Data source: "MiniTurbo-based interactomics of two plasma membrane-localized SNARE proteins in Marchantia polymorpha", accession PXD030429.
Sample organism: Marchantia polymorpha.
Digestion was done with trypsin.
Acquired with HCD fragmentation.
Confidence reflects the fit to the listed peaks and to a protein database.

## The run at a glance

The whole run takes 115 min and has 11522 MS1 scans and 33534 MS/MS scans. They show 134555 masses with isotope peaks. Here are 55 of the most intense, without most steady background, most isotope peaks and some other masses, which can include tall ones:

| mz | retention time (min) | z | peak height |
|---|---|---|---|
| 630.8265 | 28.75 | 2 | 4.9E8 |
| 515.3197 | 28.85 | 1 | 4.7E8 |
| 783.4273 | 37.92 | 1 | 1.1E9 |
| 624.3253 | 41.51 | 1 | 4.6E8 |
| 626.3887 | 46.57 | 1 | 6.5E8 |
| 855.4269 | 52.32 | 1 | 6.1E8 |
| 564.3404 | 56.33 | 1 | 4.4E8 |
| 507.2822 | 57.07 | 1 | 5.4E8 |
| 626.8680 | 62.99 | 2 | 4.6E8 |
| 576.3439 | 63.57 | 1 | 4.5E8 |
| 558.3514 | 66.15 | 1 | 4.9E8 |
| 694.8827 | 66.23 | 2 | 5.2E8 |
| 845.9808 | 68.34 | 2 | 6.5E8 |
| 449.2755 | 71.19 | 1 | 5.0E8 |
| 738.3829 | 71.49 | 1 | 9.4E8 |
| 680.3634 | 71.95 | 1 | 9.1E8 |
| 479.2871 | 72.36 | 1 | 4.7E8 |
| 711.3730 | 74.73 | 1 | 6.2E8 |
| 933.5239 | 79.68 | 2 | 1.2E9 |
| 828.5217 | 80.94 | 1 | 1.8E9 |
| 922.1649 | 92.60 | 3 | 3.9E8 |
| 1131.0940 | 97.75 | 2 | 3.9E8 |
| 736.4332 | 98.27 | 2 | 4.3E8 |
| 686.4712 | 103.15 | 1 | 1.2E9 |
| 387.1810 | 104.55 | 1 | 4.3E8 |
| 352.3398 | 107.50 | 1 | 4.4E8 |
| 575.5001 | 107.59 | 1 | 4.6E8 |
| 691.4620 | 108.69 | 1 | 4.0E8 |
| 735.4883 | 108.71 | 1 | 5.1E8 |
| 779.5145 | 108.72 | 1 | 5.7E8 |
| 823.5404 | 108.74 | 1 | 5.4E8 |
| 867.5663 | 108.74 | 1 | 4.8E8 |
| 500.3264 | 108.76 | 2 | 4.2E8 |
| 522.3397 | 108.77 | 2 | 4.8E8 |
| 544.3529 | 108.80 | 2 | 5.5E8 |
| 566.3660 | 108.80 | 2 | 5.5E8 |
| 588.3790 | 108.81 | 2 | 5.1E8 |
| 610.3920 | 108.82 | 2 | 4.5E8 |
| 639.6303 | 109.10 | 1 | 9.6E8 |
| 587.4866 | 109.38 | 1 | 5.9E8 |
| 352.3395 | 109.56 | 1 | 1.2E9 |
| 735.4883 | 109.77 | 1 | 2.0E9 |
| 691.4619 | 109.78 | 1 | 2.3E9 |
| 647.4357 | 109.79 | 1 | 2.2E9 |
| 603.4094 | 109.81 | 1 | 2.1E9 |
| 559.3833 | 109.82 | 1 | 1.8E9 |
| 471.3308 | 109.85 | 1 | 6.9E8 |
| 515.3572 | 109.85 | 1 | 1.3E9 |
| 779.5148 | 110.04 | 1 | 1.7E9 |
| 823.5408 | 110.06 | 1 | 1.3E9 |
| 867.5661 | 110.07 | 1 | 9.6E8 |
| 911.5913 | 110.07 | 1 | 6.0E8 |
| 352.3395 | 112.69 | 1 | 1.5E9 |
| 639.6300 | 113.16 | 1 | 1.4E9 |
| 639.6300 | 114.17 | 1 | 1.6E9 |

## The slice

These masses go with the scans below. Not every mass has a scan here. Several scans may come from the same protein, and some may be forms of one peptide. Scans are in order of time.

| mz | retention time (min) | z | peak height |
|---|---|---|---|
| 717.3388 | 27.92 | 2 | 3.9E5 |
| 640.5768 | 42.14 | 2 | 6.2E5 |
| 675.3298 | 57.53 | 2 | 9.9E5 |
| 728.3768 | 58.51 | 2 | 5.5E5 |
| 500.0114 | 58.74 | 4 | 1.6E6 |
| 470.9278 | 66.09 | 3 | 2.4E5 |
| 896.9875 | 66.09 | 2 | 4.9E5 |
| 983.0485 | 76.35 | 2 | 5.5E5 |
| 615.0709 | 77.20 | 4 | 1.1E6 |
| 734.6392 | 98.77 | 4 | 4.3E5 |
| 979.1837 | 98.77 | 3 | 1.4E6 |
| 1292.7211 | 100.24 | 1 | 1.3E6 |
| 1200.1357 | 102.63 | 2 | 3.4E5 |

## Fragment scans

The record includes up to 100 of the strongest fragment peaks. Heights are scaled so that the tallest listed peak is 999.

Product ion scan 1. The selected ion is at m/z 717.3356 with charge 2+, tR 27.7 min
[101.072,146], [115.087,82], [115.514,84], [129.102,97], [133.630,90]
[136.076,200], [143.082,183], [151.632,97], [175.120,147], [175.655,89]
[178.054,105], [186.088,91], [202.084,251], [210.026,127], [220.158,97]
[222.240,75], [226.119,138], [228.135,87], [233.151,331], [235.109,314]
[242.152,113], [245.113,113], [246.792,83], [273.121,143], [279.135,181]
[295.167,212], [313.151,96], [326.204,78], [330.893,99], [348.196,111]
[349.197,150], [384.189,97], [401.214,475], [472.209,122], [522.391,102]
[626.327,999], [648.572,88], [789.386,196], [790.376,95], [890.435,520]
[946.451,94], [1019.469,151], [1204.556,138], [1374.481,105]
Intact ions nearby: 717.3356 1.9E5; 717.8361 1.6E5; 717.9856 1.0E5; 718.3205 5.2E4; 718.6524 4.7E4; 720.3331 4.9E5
Annotation: y1 +R = 175.120; y3 +PE = 401.214; y5 +PQ = 626.327; y6 +Y = 789.386; y7 +T = 890.435; y8 +E = 1019.469; y10 +GQ = 1204.556; b2 +AA = 143.082; y3-NH3 = 384.189; a2 = 115.087; int(GQ) = 186.088; int(PQ) = 226.119; int(SGQ) = 273.121; imm(Q) = 101.072; imm(Y) = 136.076
Candidate sequences:
  AASGQETYPQPER (high)

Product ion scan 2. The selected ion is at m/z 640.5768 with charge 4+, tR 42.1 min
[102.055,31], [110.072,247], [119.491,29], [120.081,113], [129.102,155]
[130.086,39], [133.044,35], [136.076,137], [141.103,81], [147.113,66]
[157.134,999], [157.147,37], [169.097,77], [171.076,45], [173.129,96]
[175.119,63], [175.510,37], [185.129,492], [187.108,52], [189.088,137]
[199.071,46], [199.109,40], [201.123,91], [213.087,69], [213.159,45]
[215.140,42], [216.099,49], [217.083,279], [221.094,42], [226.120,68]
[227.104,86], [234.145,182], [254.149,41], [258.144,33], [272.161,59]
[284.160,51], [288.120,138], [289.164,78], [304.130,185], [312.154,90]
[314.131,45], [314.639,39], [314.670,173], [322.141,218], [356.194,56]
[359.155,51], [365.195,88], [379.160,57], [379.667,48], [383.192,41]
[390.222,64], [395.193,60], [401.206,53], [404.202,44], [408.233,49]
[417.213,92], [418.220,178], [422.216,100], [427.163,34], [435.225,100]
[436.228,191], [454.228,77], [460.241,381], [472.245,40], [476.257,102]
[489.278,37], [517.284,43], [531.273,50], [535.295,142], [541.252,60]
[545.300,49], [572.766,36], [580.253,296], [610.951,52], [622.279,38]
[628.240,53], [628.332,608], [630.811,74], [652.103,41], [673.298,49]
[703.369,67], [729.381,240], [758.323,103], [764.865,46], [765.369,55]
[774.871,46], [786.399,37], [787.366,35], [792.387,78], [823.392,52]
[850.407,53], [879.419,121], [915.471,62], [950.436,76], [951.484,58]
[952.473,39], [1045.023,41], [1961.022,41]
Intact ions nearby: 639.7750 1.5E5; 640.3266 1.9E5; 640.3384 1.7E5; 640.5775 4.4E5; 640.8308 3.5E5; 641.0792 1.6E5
Annotation: y1 +K = 147.113; y2 +S = 234.145; y4 +PE = 460.241; y5 +A = 531.273; y6 +P = 628.332; y6(2+) = 314.670; y7 +T = 729.381; y7(2+) = 365.195; y9 +SV = 915.471; b2 +AL = 185.129; b3 +S = 272.161; b4 +E = 401.206; b5 +A = 472.245; y1-H2O = 129.102; y1-NH3 = 130.086; b3-H2O = 254.149; b4-H2O = 383.192; b5-H2O = 454.228; a2 = 157.134; int(ASV) = 258.144; int(SEA) = 288.120; int(PDV) = 312.154; int(PAPE) = 395.193; imm(E) = 102.055
Candidate sequences:
  ALSEAPDVKSEKETSASVTPAPESK selected as M+1 (fairly high)

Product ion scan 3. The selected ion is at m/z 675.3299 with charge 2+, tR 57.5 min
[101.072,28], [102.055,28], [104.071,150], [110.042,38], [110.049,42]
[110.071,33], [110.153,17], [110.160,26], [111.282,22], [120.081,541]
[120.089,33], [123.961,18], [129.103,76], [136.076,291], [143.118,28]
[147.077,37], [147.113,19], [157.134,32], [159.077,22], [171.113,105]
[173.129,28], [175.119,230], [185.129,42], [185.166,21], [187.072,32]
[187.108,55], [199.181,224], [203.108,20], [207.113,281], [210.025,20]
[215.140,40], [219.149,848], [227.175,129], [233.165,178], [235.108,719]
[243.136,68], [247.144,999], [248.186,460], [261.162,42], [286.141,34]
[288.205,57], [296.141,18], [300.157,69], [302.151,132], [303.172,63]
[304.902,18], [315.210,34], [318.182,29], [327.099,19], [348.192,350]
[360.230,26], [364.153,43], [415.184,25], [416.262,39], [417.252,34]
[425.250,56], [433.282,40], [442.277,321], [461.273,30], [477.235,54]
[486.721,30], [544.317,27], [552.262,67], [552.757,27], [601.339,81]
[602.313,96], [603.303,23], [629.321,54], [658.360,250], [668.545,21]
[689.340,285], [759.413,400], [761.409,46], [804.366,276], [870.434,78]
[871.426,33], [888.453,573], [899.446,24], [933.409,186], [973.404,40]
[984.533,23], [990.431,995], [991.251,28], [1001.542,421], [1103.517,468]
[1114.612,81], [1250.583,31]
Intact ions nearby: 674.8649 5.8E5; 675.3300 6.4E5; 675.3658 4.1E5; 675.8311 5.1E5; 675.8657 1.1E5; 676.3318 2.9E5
Annotation: y1 +R = 175.119; y2 +I = 288.205; y4 +PG = 442.277; y5 +C[+57.0215] = 602.313; y6 +S = 689.340; y7 +D = 804.366; y8 +E = 933.409; y9 +G = 990.431; y10 +I = 1103.517; y10(2+) = 552.262; y11 +F = 1250.583; b2 +VF = 247.144; b3 +I = 360.230; b4 +G = 417.252; y4-NH3 = 425.250; y9-NH3 = 973.404; a2 = 219.149; int(IG-CO) = 143.118; int(GE-CO) = 159.077; int(IG) = 171.113; int(GE) = 187.072; int(FI-CO) = 233.165; int(FI) = 261.162; int(IGE) = 300.157; int(FIG) = 318.182; int(IGED) = 415.184; imm(E) = 102.055; imm(F) = 120.081
Candidate sequences:
  VFIGEDSC[+57.0215]PGIR (high)

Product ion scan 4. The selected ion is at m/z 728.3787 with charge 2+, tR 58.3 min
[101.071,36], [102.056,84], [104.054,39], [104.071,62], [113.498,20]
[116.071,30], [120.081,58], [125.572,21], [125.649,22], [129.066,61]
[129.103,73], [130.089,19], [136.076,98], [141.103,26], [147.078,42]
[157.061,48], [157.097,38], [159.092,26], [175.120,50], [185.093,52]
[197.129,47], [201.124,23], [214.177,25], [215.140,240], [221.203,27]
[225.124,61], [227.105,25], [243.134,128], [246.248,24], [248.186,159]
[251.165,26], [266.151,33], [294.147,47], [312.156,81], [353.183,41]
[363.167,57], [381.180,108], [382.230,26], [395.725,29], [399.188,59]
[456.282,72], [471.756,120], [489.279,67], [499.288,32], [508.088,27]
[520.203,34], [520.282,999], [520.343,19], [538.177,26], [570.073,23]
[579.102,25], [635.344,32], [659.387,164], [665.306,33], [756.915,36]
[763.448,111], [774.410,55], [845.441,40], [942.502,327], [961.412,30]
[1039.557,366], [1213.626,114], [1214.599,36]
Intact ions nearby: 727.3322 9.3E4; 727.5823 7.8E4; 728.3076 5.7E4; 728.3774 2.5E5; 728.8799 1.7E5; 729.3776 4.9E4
Annotation: y1 +R = 175.120; y4 +SNL = 489.279; y6 +GI = 659.387; y7 +D = 774.410; y8 +A = 845.441; y9 +P = 942.502; y9(2+) = 471.756; y10 +P = 1039.557; y10(2+) = 520.282; y12 +SS = 1213.626; b2 +EL = 243.134; b2-H2O = 225.124; b3-H2O = 312.156; b4-H2O = 399.188; a1 = 102.056; a2 = 215.140; int(SP-CO) = 157.097; int(SP) = 185.093; int(LS) = 201.124; int(PPA) = 266.151; int(SPPA) = 353.183; int(PPAD) = 381.180
Candidate sequences:
  ELSSPPADGISNLR (high)

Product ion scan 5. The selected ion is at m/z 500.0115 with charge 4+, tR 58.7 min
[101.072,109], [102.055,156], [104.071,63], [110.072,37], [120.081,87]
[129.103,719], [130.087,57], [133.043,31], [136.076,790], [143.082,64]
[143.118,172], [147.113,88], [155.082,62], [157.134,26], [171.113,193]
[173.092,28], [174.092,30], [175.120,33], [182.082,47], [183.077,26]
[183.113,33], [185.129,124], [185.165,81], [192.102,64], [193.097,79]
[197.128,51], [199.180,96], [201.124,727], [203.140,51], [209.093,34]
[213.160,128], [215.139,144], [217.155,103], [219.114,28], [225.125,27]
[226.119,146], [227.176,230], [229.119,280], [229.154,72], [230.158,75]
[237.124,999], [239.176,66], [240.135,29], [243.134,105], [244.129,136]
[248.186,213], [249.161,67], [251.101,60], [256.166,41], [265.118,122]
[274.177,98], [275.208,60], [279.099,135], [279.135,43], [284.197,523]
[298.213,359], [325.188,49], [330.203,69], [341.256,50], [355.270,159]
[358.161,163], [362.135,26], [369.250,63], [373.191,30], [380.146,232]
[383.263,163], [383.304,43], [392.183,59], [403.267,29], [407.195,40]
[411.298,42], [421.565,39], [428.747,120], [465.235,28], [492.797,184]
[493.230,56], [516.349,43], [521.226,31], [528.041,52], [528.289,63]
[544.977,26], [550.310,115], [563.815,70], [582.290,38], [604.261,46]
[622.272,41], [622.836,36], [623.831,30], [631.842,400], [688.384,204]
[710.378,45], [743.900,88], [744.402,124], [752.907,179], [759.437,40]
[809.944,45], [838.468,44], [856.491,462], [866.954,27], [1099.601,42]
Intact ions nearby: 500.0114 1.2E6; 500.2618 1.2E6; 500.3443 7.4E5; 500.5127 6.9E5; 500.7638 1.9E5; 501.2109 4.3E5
Annotation: y1 +K = 147.113; y2 +K = 275.208; y3 +Q = 403.267; y4 +L = 516.349; y7 +GGE = 759.437; y8 +P = 856.491; y8(2+) = 428.747; y9(2+) +K = 492.797; y10 +D = 1099.601; y10(2+) = 550.310; y11(2+) +Y = 631.842; y11(3+) = 421.565; y12(2+) +I = 688.384; y13(2+) +E = 752.907; y15(2+) +DL = 866.954; b2 +TY = 265.118; b3 +D = 380.146; b4 +L = 493.230; b5 +E = 622.272; y1-H2O = 129.103; y1-NH3 = 130.087; y11-H2O(2+) = 622.836; y13-H2O(2+) = 743.900; b3-H2O = 362.135; b5-H2O = 604.261; a2 = 237.124; a4 = 465.235; int(DLE) = 358.161; int(YDL) = 392.183; int(YDK) = 407.195; int(YDLE) = 521.226; int(PGGELQ) = 582.290; imm(Q) = 101.072; imm(E) = 102.055; imm(Y) = 136.076; y13-H2O(2+) isotope = 744.402
Candidate sequences:
  TYDLEIYDKPGGELQKK (high)

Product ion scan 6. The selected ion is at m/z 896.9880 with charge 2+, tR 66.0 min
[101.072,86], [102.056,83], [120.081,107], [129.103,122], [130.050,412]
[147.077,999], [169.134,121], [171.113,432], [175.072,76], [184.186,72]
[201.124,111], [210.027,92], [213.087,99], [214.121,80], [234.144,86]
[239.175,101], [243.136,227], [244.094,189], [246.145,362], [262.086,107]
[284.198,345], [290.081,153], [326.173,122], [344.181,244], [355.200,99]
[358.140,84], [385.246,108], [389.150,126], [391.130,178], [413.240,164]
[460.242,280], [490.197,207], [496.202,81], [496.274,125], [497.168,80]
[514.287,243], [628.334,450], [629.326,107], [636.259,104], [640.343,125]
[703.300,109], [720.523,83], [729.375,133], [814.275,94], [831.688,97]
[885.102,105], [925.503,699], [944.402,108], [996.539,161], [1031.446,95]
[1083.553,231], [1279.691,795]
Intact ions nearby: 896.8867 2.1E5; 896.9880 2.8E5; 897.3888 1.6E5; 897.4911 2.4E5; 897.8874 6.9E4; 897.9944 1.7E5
Annotation: y2 +SK = 234.144; y4 +PE = 460.242; y6 +PA = 628.334; y7 +T = 729.375; y9 +PV = 925.503; y10 +A = 996.539; y13 +PVS = 1279.691; y13(2+) = 640.343; b2 +AV = 171.113; b3 +I = 284.198; b4 +E = 413.240; b5 +T = 514.287; y1-H2O = 129.103; b5-H2O = 496.274; a4 = 385.246; int(VT) = 201.124; int(IE) = 243.136; int(IET-H2O) = 326.173; int(IET) = 344.181; int(PVSA) = 355.200; imm(E) = 102.056
Candidate sequences:
  AVIETPVSAPVTPAPESK (high)

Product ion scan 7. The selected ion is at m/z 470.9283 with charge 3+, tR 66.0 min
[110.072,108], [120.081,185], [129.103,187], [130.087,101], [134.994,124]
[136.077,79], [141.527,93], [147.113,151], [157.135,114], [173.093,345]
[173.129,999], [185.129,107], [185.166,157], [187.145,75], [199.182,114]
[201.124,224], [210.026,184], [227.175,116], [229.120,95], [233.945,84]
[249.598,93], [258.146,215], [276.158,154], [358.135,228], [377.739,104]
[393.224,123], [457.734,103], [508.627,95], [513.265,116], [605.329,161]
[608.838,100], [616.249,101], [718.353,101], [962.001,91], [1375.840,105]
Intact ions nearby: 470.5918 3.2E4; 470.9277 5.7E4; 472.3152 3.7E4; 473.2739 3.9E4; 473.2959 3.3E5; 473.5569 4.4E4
Annotation: none
Candidate sequences: not identified

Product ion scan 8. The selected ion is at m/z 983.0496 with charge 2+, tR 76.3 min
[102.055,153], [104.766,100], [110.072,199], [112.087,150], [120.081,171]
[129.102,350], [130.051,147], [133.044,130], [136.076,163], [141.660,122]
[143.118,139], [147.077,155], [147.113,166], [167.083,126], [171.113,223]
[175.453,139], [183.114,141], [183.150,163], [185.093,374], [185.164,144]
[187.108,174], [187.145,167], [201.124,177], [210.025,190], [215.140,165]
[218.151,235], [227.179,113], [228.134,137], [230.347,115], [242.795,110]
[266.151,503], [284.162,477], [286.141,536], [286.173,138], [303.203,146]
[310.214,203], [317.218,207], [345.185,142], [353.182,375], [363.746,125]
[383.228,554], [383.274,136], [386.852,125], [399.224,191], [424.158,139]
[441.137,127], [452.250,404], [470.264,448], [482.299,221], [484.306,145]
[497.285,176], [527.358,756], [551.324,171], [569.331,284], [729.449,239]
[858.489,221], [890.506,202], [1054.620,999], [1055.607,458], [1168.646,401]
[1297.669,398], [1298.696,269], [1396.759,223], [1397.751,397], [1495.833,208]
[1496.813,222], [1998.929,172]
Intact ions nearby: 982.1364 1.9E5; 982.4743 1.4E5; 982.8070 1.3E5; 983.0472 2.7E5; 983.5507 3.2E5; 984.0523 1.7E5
Annotation: y1 +K = 147.113; y2 +A = 218.151; y3 +V = 317.218; y5 +PI = 527.358; y7 +TT = 729.449; y8 +E = 858.489; y10 +PV = 1054.620; y11 +N = 1168.646; y13 +VE = 1396.759; y14 +V = 1495.833; b2 +VS = 187.108; b3 +P = 284.162; b5 +SV = 470.264; b6 +V = 569.331; y1-H2O = 129.102; y2-NH3 = 201.124; b3-H2O = 266.151; b4-H2O = 353.182; b5-H2O = 452.250; b6-H2O = 551.324; int(VA-CO) = 143.118; int(SP-H2O) = 167.083; int(VA) = 171.113; int(SP) = 185.093; int(PIV) = 310.214; int(PSVV) = 383.228; int(PSVVV) = 482.299; imm(E) = 102.055
Candidate sequences:
  VSPSVVVENPVETTPIVAK (high)

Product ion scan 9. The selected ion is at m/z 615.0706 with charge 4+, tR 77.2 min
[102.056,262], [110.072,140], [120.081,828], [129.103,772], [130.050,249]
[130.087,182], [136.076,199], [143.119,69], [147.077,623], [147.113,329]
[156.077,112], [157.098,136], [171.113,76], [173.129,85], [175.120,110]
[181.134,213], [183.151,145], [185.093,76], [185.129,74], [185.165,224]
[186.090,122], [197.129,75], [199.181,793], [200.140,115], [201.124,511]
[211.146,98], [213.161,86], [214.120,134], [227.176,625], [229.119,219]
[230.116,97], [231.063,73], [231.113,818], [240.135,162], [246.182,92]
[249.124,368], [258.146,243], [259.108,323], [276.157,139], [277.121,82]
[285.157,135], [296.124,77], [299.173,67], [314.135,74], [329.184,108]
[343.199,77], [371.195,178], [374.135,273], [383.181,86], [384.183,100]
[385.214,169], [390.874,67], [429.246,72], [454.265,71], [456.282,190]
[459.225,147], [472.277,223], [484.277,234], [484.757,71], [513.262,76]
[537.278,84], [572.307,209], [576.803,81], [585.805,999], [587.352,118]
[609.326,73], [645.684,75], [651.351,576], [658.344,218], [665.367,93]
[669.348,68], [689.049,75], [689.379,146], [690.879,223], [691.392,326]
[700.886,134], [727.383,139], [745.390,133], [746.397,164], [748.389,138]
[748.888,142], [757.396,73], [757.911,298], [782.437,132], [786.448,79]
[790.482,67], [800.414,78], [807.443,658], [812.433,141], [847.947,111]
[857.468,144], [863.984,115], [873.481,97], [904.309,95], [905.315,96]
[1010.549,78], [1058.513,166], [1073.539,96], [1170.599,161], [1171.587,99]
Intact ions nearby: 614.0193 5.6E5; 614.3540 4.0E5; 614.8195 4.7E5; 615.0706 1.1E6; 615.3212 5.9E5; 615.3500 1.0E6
Annotation: y1 +K = 147.113; y2 +E = 276.157; y4 +PV = 472.277; y6 +GE = 658.344; y7 +K = 786.448; y8 +A = 857.468; y8(2+) = 429.246; y10 +SE = 1073.539; y10(2+) = 537.278; y11 +P = 1170.599; y11(2+) = 585.805; y11(3+) = 390.874; y13(2+) +PL = 690.879; y14(2+) +D = 748.389; y15(2+) +K = 812.433; y16(2+) +A = 847.947; y19(3+) +GSL = 651.351; y20(3+) +I = 689.049; y21(3+) +D = 727.383; b2 +EF = 277.121; b15(2+) = 800.414; y1-H2O = 129.103; y1-NH3 = 130.087; y2-H2O = 258.146; y4-H2O = 454.265; y7-NH3(2+) = 385.214; y9-H2O(2+) = 484.757; y11-H2O(2+) = 576.803; b2-H2O = 259.108; b3-H2O = 374.135; b10-H2O = 1058.513; a1 = 102.056; a2 = 249.124; int(PSE-H2O) = 296.124; int(PSE) = 314.135; int(EAK) = 329.184; imm(F) = 120.081; y20(3+) isotope = 689.379; y14(2+) isotope = 748.888
Candidate sequences:
  EFDIGSLAKDPLPSEAKGEPVEK selected as M+1 (high)

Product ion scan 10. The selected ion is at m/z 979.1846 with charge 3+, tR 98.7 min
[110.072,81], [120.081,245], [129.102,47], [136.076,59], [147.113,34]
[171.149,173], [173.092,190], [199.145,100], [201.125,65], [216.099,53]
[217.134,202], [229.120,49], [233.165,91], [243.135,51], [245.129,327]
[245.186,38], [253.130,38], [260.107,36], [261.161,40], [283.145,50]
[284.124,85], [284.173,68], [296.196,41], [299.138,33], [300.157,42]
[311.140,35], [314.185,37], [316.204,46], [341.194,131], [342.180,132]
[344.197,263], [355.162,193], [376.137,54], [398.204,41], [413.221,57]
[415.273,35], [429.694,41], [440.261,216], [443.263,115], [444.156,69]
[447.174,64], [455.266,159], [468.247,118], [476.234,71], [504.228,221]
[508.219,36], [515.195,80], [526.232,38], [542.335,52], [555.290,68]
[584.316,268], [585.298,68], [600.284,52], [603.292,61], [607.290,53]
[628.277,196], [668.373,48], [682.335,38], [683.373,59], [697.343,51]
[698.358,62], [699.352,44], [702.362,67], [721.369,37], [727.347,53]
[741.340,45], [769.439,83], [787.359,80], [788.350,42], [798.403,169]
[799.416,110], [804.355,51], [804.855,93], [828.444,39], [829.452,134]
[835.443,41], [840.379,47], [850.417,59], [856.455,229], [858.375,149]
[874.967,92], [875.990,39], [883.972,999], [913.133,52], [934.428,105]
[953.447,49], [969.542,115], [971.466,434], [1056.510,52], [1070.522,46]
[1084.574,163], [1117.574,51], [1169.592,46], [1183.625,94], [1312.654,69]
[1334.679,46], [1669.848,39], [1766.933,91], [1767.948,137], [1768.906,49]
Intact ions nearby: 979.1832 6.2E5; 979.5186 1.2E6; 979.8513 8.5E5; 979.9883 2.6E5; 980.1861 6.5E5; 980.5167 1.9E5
Annotation: y1 +K = 147.113; y2 +H = 284.173; y3 +G = 341.194; y4 +V = 440.261; y5 +D = 555.290; y6 +L = 668.373; y8 +ST = 856.455; y9 +L = 969.542; y10 +D = 1084.574; y11 +V = 1183.625; y12 +E = 1312.654; y15 +PFL = 1669.848; y15(2+) = 835.443; y16 +P = 1766.933; y16(2+) = 883.972; y21(2+) = 1117.574; y25(3+) = 913.133; b2 +VV = 199.145; b3 +P = 296.196; b4 +F = 443.263; b5 +V = 542.335; b6 +C[+57.0215] = 702.362; b7 +P = 799.416; b10 +ADA = 1056.510; b11 +I = 1169.592; y1-H2O = 129.102; y16-H2O(2+) = 874.967; a2 = 171.149; a4 = 415.273; int(PAD) = 284.124; int(DAI) = 300.157; int(PPF) = 342.180; int(VPF) = 344.197; int(PADA) = 355.162; int(C[+57.0215]PAD) = 444.156; int(IPPF) = 455.266; int(PADAI) = 468.247; int(PFVC[+57.0215]) = 504.228; int(PPFLEV) = 683.373; imm(H) = 110.072; imm(F) = 120.081; y16 isotope = 1767.948
Candidate sequences:
  VVPFVC[+57.0215]PADAIPPFLEVDLSTLDVGHK (high)

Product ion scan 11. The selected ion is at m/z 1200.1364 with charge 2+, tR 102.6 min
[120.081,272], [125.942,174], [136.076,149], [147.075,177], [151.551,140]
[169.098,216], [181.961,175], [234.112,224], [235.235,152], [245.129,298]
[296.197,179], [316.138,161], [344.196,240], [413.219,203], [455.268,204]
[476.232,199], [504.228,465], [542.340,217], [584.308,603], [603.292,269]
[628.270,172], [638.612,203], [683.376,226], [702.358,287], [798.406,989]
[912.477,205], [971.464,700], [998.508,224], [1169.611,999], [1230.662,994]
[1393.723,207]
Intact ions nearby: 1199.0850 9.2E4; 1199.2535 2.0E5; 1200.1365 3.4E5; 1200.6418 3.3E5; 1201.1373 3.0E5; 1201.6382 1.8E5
Compared with scan 10, the neutral mass is about 536.27 Da lighter. The peaks in common include scan 10's b3, b5, b6 and b11. Moved by the same mass: scan 10's y16 to 1230.662 (y11 here).
Annotation: y11 = 1230.662; b3 +VVP = 296.197; b5 +FV = 542.340; b6 +C[+57.0215] = 702.358; b11 = 1169.611; int(VPF) = 344.196; int(IPPF) = 455.268; int(PFVC[+57.0215]) = 504.228; int(PPFLE) = 584.308; int(PPFLEV) = 683.376; imm(F) = 120.081
Candidate sequences:
  VVPFVC[+57.0215]PADAIPPFLEVDLSTL (low)

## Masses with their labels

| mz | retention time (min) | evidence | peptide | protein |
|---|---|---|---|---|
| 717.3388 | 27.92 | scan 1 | AASGQETYPQPER | Uncharacterized protein (A0A176VNZ6) |
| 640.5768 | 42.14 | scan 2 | ALSEAPDVKSEKETSASVTPAPESK selected as M+1 | C2H2-type domain-containing protein (A0A176WS62) |
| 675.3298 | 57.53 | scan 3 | VFIGEDSC[+57.0215]PGIR | Uncharacterized protein (A0A176WS24) |
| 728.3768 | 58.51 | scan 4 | ELSSPPADGISNLR | Uncharacterized protein (A0A176VNZ6) |
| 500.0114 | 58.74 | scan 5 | TYDLEIYDKPGGELQKK | Uncharacterized protein (A0A176WS24) |
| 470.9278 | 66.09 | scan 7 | unknown | - |
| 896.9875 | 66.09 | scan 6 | AVIETPVSAPVTPAPESK | C2H2-type domain-containing protein (A0A176WS62) |
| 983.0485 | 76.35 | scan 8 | VSPSVVVENPVETTPIVAK | C2H2-type domain-containing protein (A0A176WS62) |
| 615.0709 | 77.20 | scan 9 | EFDIGSLAKDPLPSEAKGEPVEK selected as M+1 | C2H2-type domain-containing protein (A0A176WS62) |
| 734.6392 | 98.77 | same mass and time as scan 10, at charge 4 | VVPFVC[+57.0215]PADAIPPFLEVDLSTLDVGHK | Uncharacterized protein (A0A176WS24) |
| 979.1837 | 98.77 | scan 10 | VVPFVC[+57.0215]PADAIPPFLEVDLSTLDVGHK | Uncharacterized protein (A0A176WS24) |
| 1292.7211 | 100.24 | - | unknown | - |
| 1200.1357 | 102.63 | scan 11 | VVPFVC[+57.0215]PADAIPPFLEVDLSTL (uncertain) | Uncharacterized protein (A0A176WS24), if the peptide is right |

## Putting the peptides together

- Scans 1 and 4: 2 peptides of Uncharacterized protein (AXG93_2318s1240, A0A176VNZ6). These scans cover residues 11-24 and 129-141 of its 333 residues.
- Scans 2, 6, 8 and 9: 4 peptides of C2H2-type domain-containing protein (AXG93_93s1050, A0A176WS62). These scans cover residues 341-363, 383-400, 562-586 and 902-920 of its 1338 residues.
- Scans 3, 5 and 10: 3 peptides of Uncharacterized protein (AXG93_1278s1010, A0A176WS24). These scans cover residues 171-187, 225-236 and 247-273 of its 313 residues. Scan 11 may belong here too.